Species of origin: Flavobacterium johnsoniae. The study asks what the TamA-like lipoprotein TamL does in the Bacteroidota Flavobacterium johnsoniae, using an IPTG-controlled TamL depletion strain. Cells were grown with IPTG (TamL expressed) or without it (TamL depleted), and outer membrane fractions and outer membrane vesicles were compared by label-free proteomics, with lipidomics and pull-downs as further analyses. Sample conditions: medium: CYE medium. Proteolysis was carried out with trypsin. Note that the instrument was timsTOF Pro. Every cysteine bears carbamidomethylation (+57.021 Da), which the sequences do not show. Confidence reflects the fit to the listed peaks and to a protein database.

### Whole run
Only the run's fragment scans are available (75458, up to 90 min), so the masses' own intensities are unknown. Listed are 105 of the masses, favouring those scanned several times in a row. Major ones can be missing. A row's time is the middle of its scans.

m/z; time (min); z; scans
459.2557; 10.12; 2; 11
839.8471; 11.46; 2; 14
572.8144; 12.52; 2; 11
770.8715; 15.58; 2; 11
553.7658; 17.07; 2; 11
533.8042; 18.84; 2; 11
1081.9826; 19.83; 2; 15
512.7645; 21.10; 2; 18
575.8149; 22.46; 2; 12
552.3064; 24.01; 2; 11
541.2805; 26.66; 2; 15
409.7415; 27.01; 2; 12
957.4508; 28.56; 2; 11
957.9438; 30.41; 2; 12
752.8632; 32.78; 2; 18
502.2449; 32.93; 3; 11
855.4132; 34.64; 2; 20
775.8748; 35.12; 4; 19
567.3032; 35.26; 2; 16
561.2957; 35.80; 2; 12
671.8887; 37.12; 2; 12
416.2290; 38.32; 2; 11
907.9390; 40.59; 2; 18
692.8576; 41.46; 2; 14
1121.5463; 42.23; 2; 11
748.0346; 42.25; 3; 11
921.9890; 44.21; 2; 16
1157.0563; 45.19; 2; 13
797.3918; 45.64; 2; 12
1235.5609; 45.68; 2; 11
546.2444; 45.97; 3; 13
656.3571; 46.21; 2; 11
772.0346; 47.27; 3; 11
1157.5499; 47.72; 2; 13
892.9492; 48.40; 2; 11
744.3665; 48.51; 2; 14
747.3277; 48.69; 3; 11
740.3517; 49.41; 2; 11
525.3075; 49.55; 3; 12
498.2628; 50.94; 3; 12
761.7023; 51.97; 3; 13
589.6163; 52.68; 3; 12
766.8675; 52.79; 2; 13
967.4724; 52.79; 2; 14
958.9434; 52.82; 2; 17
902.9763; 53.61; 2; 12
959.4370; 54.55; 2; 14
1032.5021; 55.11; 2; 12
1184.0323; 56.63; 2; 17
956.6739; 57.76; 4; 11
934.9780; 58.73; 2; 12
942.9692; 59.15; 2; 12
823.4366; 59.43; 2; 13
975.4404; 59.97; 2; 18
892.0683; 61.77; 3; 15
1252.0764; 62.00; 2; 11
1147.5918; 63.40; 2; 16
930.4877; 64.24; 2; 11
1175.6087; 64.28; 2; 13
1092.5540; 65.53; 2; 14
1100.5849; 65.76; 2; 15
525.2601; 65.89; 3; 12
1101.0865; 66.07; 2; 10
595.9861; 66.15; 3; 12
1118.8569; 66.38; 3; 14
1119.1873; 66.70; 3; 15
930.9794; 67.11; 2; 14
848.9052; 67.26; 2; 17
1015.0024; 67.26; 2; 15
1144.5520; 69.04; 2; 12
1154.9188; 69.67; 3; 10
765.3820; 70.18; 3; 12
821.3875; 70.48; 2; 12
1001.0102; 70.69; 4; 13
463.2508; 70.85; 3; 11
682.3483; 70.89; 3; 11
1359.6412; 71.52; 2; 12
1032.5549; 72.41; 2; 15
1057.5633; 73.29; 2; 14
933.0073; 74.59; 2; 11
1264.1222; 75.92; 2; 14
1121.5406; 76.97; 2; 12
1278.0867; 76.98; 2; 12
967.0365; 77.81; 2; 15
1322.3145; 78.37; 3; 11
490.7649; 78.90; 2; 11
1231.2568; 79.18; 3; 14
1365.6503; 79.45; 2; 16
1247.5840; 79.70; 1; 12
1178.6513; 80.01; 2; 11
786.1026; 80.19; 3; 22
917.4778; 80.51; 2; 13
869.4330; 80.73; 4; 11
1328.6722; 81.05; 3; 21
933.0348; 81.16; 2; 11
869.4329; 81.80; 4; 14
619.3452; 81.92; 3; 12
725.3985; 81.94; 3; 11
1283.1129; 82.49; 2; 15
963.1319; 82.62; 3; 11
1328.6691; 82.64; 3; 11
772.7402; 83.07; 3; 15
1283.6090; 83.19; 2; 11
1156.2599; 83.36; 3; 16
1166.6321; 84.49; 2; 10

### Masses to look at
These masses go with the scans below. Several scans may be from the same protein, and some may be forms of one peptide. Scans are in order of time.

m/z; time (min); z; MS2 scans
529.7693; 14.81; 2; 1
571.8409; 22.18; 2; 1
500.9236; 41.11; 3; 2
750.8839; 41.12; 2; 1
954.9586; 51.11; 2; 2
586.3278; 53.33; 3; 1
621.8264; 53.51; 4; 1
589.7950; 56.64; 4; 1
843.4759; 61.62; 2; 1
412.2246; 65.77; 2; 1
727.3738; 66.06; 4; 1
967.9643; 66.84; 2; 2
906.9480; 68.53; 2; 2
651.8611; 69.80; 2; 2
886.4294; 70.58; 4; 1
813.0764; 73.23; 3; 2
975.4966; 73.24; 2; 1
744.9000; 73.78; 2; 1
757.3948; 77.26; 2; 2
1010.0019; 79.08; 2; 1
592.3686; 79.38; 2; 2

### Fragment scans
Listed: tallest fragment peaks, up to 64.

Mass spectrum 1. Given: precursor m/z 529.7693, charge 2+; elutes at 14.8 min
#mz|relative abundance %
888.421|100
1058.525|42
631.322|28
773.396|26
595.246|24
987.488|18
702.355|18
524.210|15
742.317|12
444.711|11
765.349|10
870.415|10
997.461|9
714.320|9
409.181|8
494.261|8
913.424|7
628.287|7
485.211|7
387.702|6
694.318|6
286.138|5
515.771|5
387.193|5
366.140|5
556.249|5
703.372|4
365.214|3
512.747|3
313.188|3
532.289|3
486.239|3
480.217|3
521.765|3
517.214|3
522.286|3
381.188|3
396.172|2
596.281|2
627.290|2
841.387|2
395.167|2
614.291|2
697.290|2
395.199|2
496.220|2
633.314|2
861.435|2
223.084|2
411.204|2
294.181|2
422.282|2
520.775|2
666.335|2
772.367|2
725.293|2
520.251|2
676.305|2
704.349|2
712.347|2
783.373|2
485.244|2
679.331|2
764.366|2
Matches:
#1 AVDAAHEAFK (99%)
From: Aldehyde dehydrogenase (Fjoh_2967, A5FFM7)
Explained peaks:
286.14  b3
294.18  y2
365.21  y3
387.19  y7(2+)
395.17  internal-DAAH
409.18  internal-AAHE
444.71  y8(2+)
485.21  internal-HEAF
485.24  y9-H2O(2+)
494.26  y4
614.29  y5-NH3
631.32  y5
676.31  b7-H2O
694.32  b7
702.36  y6
765.35  b8
773.40  y7
870.42  y8-H2O
888.42  y8
987.49  y9
1058.53  p

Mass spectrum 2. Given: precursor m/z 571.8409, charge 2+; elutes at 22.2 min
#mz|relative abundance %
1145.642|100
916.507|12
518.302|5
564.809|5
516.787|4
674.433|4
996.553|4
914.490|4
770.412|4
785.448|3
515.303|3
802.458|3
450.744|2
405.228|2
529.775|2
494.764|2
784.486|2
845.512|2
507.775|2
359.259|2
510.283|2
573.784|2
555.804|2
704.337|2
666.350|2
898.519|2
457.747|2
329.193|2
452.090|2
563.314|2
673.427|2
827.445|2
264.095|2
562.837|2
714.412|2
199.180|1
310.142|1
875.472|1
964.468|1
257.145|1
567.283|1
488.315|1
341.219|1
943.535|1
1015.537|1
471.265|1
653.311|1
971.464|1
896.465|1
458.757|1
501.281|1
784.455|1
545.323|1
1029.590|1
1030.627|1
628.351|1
Matches:
#1 LINEKGELVK (99%)
From: Glutathione peroxidase (BKM63_18440, A0A1J7C583)
Explained peaks:
199.18  a2
341.22  b3
359.26  y3
458.76  y8(2+)
488.32  y4
515.30  y9(2+)
545.32  y5
562.84  p-H2O(2+)
673.43  y6
784.46  y7-H2O
785.45  y7-NH3
802.46  y7
916.51  y8
996.55  b9
1029.59  y9

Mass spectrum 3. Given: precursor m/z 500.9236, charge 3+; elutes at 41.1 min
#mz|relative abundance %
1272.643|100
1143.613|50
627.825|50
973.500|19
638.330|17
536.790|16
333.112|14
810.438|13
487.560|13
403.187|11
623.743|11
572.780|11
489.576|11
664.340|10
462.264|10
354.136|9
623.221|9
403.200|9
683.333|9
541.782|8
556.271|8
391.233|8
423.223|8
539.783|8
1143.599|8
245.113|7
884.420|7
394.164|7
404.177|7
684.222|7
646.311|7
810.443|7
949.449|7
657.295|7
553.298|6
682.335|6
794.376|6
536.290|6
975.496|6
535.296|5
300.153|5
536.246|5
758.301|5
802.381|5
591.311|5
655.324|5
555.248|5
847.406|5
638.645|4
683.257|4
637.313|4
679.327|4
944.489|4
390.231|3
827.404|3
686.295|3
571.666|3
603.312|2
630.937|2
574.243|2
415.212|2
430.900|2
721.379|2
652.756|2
Matches:
#1 DLEAVYKEYKDK (99%)
From: Glutathione peroxidase (BKM63_18440, A0A1J7C583)
Explained peaks:
245.11  y2-NH3
300.15  internal-EAV
390.23  y3
391.23  internal-VYK
535.30  y4-H2O
536.79  y8(2+)
553.30  y4
556.27  b9(2+)
627.83  y10-H2O(2+)
664.34  y5-H2O
682.34  y5
810.44  y6
973.50  y7
1143.60  y9
1272.64  y10

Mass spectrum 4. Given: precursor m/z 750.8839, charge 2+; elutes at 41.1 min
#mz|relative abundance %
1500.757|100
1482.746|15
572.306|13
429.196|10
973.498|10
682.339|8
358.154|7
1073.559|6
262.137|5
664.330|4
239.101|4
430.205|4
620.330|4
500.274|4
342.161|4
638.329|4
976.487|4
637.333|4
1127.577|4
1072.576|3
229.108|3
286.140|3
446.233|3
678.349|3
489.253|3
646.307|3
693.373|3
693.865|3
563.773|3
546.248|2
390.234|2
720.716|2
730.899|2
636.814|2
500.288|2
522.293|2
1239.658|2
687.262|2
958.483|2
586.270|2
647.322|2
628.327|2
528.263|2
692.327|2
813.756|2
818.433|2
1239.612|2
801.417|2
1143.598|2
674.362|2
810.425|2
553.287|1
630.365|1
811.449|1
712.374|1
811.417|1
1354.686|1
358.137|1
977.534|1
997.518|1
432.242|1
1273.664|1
Same neutral mass as scan 3, in a different charge state and at about the same time. Recurring here: that scan's y3, y4, y5, y6, y7 and y9.
Matches:
#1 DLEAVYKEYKDK (99%)
From: Glutathione peroxidase (BKM63_18440, A0A1J7C583)
Explained peaks:
262.14  y2
358.15  b3
390.23  y3
429.20  b4
528.26  b5
553.29  y4
572.31  y9(2+)
636.81  y10(2+)
664.33  y5-H2O
682.34  y5
693.37  y11(2+)
801.42  b7-H2O
810.43  y6
973.50  y7
1072.58  y8
1143.60  y9
1239.61  b10
1500.76  p

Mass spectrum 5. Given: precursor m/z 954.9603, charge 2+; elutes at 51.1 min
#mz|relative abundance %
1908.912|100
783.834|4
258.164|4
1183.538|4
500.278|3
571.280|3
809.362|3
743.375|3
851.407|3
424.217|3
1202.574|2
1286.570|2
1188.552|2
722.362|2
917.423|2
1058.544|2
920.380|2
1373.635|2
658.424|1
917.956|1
Matches:
#1 SKNGLQDSEVEWNFQK (90%)
From: Glutathione peroxidase (BKM63_18440, A0A1J7C583)
Explained peaks:
500.28  b5
722.36  y5
743.38  b7
809.36  b14-NH3(2+)
851.41  y6
1373.64  b12
1908.91  p

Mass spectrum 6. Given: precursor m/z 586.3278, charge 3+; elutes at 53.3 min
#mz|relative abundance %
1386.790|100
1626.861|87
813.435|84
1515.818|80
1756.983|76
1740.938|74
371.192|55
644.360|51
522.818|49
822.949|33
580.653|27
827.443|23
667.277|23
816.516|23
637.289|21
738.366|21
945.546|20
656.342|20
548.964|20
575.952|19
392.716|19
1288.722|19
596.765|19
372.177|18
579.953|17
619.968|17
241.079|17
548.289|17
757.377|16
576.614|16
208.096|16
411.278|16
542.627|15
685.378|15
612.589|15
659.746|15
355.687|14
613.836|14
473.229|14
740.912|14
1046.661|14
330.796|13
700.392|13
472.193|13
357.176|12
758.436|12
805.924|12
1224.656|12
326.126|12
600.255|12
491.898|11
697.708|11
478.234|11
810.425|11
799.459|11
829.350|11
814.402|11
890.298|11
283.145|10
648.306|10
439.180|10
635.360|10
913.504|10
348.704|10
Matches:
#1 IQEVNEVEEIKVVTK (99%)
From: DNA polymerase III subunit alpha (Fjoh_1310, A5FKC9)
Explained peaks:
357.18  internal-QEV
371.19  b3
372.18  internal-EEI
522.82  y9(2+)
580.65  p-NH3(3+)
635.36  y11-H2O(2+)
644.36  y11(2+)
656.34  b11(2+)
685.38  y12-NH3(2+)
813.44  y14-H2O(2+)
816.52  y7
1386.79  y12
1515.82  y13
1626.86  y14-NH3

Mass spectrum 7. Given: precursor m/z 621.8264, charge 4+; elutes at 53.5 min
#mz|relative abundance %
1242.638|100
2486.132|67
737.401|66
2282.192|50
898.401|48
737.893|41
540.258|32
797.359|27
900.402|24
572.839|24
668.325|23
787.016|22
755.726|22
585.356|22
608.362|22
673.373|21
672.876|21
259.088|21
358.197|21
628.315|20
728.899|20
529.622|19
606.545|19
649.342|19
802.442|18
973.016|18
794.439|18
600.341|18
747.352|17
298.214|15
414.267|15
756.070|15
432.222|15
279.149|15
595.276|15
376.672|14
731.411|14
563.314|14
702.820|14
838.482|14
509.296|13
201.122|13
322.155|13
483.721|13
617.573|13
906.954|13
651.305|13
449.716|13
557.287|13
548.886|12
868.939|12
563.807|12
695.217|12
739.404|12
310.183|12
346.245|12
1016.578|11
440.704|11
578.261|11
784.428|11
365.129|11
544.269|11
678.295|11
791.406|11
Matches:
#1 AMSHIQETIEEAKLTAQQEAKK (99%)
From: Ribonuclease Y (rny, A5FNQ7)
Explained peaks:
346.25  y3
440.70  b8-H2O(2+)
449.72  b8(2+)
529.62  y14(3+)
540.26  b5
563.31  y15(3+)
572.84  y10(2+)
608.36  y11(2+)
617.57  p-NH3(4+)
651.31  b6-NH3
668.33  b6
672.88  y12(2+)
673.37  y12(2+) iso1
728.90  y13-NH3(2+)
731.41  y6
737.40  y13(2+)
784.43  y7-H2O
791.41  b14(2+)
797.36  b7
802.44  y7
868.94  b16-NH3(2+)
898.40  b8
973.02  y17(2+)
1016.58  y9
1242.64  p(2+)
2282.19  y20

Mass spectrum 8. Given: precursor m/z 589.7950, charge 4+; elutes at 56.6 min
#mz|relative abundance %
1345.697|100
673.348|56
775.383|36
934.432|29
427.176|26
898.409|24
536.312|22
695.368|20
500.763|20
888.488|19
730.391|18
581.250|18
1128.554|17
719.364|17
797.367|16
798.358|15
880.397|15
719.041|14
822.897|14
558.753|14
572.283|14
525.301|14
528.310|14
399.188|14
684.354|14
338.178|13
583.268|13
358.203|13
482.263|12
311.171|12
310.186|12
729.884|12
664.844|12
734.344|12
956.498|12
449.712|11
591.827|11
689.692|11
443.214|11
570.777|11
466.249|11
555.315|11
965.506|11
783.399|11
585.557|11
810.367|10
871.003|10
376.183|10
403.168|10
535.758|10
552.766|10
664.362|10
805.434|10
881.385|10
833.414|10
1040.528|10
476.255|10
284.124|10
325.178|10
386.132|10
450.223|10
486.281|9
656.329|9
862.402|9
Relative to scan 7, the neutral mass is about 128.13 Da lighter. Shared peaks include that scan's b7, b8 and b8(2+). Moved by the same mass, divided by the ion's charge: scan 7's y13(2+) to 673.35 (y12(2+) here).
Matches:
#1 AMSHIQETIEEAKLTAQQEAK (90%)
From: Ribonuclease Y (rny, A5FNQ7)
Explained peaks:
399.19  b7(2+)
427.18  b4
443.21  internal-IEEA
449.71  b8(2+)
570.78  b10(2+)
656.33  y6-H2O
664.84  y12-NH3(2+)
673.35  y12(2+)
689.69  y18(3+)
729.88  y13(2+)
730.39  y13(2+) iso1
775.38  y7
797.37  b7
833.41  b15-NH3(2+)
880.40  b8-H2O
881.39  b8-NH3
888.49  y8
898.41  b8
956.50  y17-H2O(2+)
965.51  y17(2+)
1345.70  y12

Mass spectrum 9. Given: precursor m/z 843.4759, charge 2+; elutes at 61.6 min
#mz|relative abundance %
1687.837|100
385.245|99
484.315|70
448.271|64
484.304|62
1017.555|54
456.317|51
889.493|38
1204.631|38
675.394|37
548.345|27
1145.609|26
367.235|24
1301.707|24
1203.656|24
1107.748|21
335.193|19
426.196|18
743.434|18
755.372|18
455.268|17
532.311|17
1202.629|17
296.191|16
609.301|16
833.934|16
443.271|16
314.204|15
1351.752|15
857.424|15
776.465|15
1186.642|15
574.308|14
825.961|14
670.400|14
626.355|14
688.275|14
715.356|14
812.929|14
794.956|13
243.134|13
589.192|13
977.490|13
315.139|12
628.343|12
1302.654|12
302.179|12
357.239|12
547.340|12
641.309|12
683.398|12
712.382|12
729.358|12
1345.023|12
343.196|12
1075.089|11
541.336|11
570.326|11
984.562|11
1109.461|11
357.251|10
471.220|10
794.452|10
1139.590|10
Matches:
#1 VTLAVGQQDVQVITSK (99%)
From: Zinc finger, SWIM domain protein (Fjoh_4732, A5FAP2)
Explained peaks:
296.19  b3-H2O
314.20  b3
335.19  y3
367.24  b4-H2O
385.25  b4
448.27  y4
456.32  a5
471.22  internal-QQDV
484.32  b5
541.34  b6
547.34  y5
675.39  y6
889.49  y8
1017.56  y9
1139.59  b11
1145.61  y10
1202.63  y11
1301.71  y12
1351.75  b13

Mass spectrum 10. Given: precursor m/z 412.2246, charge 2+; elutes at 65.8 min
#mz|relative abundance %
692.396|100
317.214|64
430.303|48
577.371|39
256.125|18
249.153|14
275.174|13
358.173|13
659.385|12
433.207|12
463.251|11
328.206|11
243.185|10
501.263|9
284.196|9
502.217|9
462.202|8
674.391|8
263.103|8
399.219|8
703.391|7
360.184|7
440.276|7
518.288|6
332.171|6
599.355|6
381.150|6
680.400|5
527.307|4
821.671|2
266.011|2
Matches:
#1 MDFLGLK (99%)
From: DNA polymerase III subunit alpha (Fjoh_1310, A5FKC9)
Explained peaks:
263.10  internal-DF
284.20  internal-LGL
317.21  y3
430.30  y4
433.21  internal-DFLG
577.37  y5
674.39  y6-H2O
692.40  y6

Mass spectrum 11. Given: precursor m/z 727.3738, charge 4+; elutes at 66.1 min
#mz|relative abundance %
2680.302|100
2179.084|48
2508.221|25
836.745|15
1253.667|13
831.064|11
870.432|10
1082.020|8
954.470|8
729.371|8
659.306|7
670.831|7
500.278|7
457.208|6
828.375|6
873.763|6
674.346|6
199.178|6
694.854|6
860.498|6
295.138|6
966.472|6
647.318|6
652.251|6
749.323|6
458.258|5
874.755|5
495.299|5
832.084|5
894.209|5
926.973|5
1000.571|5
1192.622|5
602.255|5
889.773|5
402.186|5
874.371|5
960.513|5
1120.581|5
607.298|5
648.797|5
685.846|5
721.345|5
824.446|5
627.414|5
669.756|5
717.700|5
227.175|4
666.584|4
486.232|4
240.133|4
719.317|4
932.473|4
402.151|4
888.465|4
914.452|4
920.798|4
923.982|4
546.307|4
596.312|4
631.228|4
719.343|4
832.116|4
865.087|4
Matches:
#1 LIATNNTYYLNKEDANAHDILLCVK (90%)
From: DNA polymerase III subunit alpha (Fjoh_1310, A5FKC9)
Explained peaks:
199.18  a2
227.18  b2
495.30  b5-H2O
670.83  y23(4+)
721.35  b19(3+)
836.75  y21(3+)
860.50  y7
870.43  y15(2+)
920.80  b24(3+)
926.97  y16(2+)
1253.67  y11
2179.08  y18
2508.22  y21
2680.30  y23

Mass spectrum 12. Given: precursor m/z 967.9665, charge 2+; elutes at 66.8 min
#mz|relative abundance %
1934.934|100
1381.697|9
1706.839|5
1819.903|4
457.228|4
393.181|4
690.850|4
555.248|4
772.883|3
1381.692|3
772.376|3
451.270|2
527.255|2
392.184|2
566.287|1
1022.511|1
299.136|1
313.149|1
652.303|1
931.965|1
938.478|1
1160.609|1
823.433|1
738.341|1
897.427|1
Matches:
#1 DLYYPNFAQEKDYLR (99%)
From: Probable protein-translocating porin PorT (SAMN05444388_101475, A0A1M6QV27)
Explained peaks:
392.18  b3
451.27  y3
527.26  a4
555.25  b4
566.29  y4
652.30  b5
690.85  y11(2+)
772.38  y12(2+)
772.88  y12(2+) iso1
823.43  y6
1022.51  y8
1706.84  y13
1819.90  y14
1934.93  p

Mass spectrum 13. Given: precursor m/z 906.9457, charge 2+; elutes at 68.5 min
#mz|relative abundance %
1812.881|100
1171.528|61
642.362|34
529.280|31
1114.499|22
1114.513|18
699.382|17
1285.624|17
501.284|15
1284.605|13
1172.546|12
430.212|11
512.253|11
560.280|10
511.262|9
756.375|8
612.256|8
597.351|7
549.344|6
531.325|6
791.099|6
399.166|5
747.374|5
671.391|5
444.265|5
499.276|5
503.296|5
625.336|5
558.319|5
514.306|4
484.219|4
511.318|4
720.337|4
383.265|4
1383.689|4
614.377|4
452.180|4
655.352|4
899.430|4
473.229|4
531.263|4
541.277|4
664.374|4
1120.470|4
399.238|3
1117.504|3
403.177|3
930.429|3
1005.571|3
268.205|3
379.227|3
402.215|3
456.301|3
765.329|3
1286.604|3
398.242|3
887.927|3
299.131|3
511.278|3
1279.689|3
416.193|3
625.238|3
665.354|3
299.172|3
Matches:
#1 MGLQVLGPDVNESYYK (90%)
From: DNA polymerase III subunit alpha (Fjoh_1310, A5FKC9)
Explained peaks:
299.17  internal-GLQ
398.24  internal-GLQV
402.22  a4
430.21  b4
501.28  a5
511.26  b5-H2O
512.25  b5-NH3
529.28  b5
560.28  y4
625.34  b6-NH3
642.36  b6
671.39  a7
699.38  b7
747.37  y13-H2O(2+)
756.38  y13(2+)
1114.50  y9
1171.53  y10
1284.61  y11
1383.69  y12
1812.88  p

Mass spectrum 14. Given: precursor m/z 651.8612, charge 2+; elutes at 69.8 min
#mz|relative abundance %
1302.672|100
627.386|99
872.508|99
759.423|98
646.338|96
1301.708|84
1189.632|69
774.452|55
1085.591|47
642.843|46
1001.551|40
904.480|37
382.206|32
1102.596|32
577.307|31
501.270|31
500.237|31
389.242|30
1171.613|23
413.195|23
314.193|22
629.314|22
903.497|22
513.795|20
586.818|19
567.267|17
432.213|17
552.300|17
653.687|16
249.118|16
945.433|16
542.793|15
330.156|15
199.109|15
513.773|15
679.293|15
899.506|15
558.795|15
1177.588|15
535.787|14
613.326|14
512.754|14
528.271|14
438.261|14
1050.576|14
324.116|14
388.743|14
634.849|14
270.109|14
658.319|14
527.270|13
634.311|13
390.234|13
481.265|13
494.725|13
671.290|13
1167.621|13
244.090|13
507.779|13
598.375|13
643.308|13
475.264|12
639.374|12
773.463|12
Matches:
#1 ISTELLQELEK (99%)
From: DNA polymerase III subunit alpha (Fjoh_1310, A5FKC9)
Explained peaks:
389.24  y3
500.24  internal-QELE
542.79  y9-H2O(2+)
629.31  y5-NH3
639.37  b6-H2O
646.34  y5
759.42  y6
872.51  y7
1001.55  y8
1102.60  y9
1171.61  y10-H2O
1189.63  y10

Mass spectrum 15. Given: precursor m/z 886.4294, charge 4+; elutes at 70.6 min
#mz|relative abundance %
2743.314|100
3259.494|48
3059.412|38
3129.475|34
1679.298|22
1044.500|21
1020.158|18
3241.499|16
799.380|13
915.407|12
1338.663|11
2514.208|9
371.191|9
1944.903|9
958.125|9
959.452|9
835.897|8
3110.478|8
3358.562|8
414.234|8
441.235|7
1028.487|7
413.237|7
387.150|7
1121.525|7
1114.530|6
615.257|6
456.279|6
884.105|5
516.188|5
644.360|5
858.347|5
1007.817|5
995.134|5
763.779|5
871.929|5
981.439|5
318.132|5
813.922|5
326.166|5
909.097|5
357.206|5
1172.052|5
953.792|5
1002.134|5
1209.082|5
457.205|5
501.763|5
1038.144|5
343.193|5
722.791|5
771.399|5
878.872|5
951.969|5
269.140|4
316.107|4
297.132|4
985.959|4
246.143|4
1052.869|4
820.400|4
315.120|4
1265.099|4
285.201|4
Matches:
#1 ALVEAGEEPTETEIKPIVGCEFNICENHLDK via the M+1 peak (90%)
From: DNA polymerase III subunit alpha (Fjoh_1310, A5FKC9)
Explained peaks:
387.15  internal-EAGE
413.24  b4
799.38  b8
915.41  y7
958.13  y24(3+)
1020.16  y26(3+)
1028.49  y8
1679.30  y29(2+)
1944.90  y16
2514.21  b23
2743.31  y23
3129.48  y27
3241.50  y28-NH3

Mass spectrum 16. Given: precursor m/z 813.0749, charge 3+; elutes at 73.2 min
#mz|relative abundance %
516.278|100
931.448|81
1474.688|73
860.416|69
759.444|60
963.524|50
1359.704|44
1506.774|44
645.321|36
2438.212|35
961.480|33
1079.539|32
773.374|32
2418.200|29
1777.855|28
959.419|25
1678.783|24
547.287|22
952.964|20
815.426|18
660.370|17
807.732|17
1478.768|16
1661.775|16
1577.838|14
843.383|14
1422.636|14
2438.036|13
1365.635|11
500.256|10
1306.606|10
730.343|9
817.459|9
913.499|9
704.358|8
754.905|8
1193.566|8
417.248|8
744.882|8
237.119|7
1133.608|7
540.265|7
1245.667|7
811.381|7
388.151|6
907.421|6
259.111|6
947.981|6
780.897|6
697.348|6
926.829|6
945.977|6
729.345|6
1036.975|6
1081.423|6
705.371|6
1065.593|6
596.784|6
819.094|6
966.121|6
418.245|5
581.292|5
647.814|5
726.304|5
Matches:
#1 DKGFVIVGFPANNFASQEPGTNK (99%)
From: Glutathione peroxidase (BKM63_18440, A0A1J7C583)
Explained peaks:
417.25  internal-GFVI
516.28  y5
547.29  b5
596.78  y11(2+)
645.32  y6
660.37  b6
729.35  y14-NH3(2+)
744.88  b14-H2O(2+)
759.44  b7
773.37  y7
780.90  b15-NH3(2+)
811.38  y15(2+)
843.38  y8-NH3
860.42  y8
931.45  y9
945.98  y18(2+)
952.96  b18-NH3(2+)
961.48  b18(2+)
963.52  b9
1245.67  b12
1306.61  y12
1359.70  b13
1474.69  y14
1506.77  b14
1577.84  b15
1661.78  y16-NH3
1678.78  y16
1777.86  y17

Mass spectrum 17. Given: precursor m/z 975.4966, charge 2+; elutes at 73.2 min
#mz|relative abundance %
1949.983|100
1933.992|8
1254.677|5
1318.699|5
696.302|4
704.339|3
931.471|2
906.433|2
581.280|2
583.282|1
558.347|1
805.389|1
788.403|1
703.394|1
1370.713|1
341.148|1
Matches:
#1 SMFSKDPIINLENWQK (90%)
From: Probable protein-translocating porin PorT (SAMN05444388_101475, A0A1M6QV27)
Explained peaks:
581.28  b5
696.30  b6
704.34  y5
906.43  b8
931.47  y7
1254.68  y10
1949.98  p

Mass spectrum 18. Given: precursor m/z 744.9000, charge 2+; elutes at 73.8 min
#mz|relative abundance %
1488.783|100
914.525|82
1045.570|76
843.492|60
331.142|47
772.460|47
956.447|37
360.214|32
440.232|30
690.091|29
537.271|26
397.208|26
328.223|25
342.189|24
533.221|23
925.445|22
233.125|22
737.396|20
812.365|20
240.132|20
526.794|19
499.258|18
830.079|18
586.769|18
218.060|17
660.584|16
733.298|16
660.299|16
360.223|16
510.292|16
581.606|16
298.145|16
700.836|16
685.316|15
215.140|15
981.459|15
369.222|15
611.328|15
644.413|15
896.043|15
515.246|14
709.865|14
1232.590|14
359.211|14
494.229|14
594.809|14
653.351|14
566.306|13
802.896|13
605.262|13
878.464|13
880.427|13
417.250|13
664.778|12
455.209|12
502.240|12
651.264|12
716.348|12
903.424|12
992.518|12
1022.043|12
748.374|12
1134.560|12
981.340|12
Matches:
#1 LCGIMAAELGLNVK (90%)
From: Ribonuclease Y (rny, A5FNQ7)
Explained peaks:
331.14  b3
360.22  y3
772.46  y7
843.49  y8
914.53  y9
1045.57  y10
1488.78  p

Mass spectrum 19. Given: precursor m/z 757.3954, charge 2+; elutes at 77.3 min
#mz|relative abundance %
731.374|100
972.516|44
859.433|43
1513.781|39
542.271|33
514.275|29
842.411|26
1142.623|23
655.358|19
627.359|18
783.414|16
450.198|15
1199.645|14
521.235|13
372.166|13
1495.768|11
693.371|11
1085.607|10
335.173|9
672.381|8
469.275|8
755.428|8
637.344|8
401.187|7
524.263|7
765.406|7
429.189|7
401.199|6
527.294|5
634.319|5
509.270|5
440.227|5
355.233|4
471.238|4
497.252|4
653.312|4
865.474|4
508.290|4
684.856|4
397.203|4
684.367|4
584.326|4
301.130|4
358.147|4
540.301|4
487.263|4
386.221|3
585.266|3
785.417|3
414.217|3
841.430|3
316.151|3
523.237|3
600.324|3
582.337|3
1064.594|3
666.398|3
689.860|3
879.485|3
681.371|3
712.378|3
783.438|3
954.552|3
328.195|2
Matches:
#1 AGWGGLLQPLADGMK (99%)
From: NADH-quinone oxidoreductase subunit H (nuoH, A5FKK0)
Explained peaks:
301.13  internal-GWG
335.17  y3
355.23  internal-LLQ
372.17  b4
429.19  b5
450.20  y4
514.28  a6
521.24  y5
524.26  b6-H2O
542.27  b6
585.27  internal-PLADGM
600.32  y12(2+)
627.36  a7
634.32  y6
637.34  b7-H2O
655.36  b7
684.37  y13-H2O(2+)
684.86  y13-NH3(2+)
693.37  y13(2+)
731.37  y7
765.41  b8-H2O
783.41  b8
841.43  y8-H2O
842.41  y8-NH3
859.43  y8
972.52  y9
1064.59  b11
1085.61  y10
1142.62  y11
1199.65  y12
1513.78  p

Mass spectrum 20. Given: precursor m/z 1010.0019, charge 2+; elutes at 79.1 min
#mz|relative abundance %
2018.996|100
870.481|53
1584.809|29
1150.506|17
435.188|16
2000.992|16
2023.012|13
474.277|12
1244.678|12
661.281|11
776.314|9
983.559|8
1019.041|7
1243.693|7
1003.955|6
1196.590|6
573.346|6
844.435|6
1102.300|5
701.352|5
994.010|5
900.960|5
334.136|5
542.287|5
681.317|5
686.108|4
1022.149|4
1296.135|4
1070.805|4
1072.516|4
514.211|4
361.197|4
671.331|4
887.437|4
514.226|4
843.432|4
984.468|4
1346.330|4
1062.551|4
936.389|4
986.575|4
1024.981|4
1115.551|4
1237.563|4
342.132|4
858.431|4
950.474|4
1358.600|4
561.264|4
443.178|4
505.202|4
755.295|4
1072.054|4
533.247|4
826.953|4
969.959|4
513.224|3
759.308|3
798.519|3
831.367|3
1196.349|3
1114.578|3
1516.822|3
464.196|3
Matches:
#1 AFDTPEDPYLPAEVLWR (99%)
From: asparagine synthase (glutamine-hydrolyzing) (SAMN05444388_1069, A0A1M5PR54)
Explained peaks:
334.14  b3
342.13  internal-PED
361.20  y2
435.19  b4
443.18  internal-DTPE
474.28  y3
514.23  b5-H2O
573.35  y4
661.28  b6
776.31  b7
843.43  y14(2+)
870.48  y7
900.96  y15(2+)
983.56  y8
1243.69  y10
1584.81  y13

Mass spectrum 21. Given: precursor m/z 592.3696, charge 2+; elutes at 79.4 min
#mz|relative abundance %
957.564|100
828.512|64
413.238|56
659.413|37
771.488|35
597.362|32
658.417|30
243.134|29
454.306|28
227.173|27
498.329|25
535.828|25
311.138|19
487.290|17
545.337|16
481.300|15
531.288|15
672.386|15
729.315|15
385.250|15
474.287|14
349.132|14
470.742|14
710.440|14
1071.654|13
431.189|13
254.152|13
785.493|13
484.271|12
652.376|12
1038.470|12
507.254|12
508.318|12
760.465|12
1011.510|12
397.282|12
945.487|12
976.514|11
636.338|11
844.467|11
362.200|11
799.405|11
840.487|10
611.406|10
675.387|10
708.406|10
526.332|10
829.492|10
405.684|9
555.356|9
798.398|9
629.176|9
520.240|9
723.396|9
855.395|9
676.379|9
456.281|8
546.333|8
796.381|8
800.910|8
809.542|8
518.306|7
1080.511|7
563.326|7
Matches:
#1 LLEGILAIVDK (99%)
From: Zinc finger, SWIM domain protein (Fjoh_4732, A5FAP2)
Explained peaks:
227.17  b2
397.28  internal-LAIV
413.24  b4
456.28  y4-H2O
474.29  y4
498.33  a5
508.32  b5-H2O
526.33  b5
535.83  y10(2+)
545.34  y5
658.42  y6
710.44  b7
771.49  y7
828.51  y8
957.56  y9

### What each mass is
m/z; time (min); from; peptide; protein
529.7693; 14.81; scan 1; AVDAAHEAFK; Aldehyde dehydrogenase (A5FFM7)
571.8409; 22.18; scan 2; LINEKGELVK; Glutathione peroxidase (A0A1J7C583)
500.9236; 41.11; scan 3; DLEAVYKEYKDK; Glutathione peroxidase (A0A1J7C583)
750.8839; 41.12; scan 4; DLEAVYKEYKDK; Glutathione peroxidase (A0A1J7C583)
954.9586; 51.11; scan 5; SKNGLQDSEVEWNFQK; Glutathione peroxidase (A0A1J7C583)
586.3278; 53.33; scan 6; IQEVNEVEEIKVVTK; DNA polymerase III subunit alpha (A5FKC9)
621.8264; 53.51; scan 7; AMSHIQETIEEAKLTAQQEAKK; rny
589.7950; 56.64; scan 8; AMSHIQETIEEAKLTAQQEAK; rny
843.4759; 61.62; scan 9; VTLAVGQQDVQVITSK; Zinc finger, SWIM domain protein (A5FAP2)
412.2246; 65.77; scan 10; MDFLGLK; DNA polymerase III subunit alpha (A5FKC9)
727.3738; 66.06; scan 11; LIATNNTYYLNKEDANAHDILLCVK; DNA polymerase III subunit alpha (A5FKC9)
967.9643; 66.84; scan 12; DLYYPNFAQEKDYLR; Probable protein-translocating porin PorT (A0A1M6QV27)
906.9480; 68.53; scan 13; MGLQVLGPDVNESYYK; DNA polymerase III subunit alpha (A5FKC9)
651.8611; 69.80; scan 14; ISTELLQELEK; DNA polymerase III subunit alpha (A5FKC9)
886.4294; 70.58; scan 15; ALVEAGEEPTETEIKPIVGCEFNICENHLDK via the M+1 peak; DNA polymerase III subunit alpha (A5FKC9)
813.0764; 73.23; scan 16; DKGFVIVGFPANNFASQEPGTNK; Glutathione peroxidase (A0A1J7C583)
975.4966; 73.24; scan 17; SMFSKDPIINLENWQK; Probable protein-translocating porin PorT (A0A1M6QV27)
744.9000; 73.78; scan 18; LCGIMAAELGLNVK; rny
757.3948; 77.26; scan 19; AGWGGLLQPLADGMK; nuoH
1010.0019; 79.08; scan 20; AFDTPEDPYLPAEVLWR; asparagine synthase (glutamine-hydrolyzing) (A0A1M5PR54)
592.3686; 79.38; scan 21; LLEGILAIVDK; Zinc finger, SWIM domain protein (A5FAP2)

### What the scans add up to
- Scans 2, 3, 4, 5 and 16: 4 peptides of Glutathione peroxidase (BKM63_18440, A0A1J7C583). These scans cover residues 80-112, 150-165 and 167-176 of its 195 residues.
- Scans 6, 10, 11, 13, 14 and 15: 6 peptides of DNA polymerase III subunit alpha (Fjoh_1310, A5FKC9). These scans cover residues 325-355, 475-499, 860-866, 1102-1117, 1466-1480 and 1492-1502 of its 1510 residues.
- Scans 7, 8 and 18: 3 peptides of Ribonuclease Y (rny, A5FNQ7). These scans cover residues 170-191 and 345-358 of its 519 residues.
- Scans 9 and 21: 2 peptides of Zinc finger, SWIM domain protein (Fjoh_4732, A5FAP2). These scans cover residues 138-153 and 238-248 of its 442 residues.
- Scans 12 and 17: 2 peptides of Probable protein-translocating porin PorT (SAMN05444388_101475, A0A1M6QV27). These scans cover residues 23-38 and 102-116 of its 237 residues.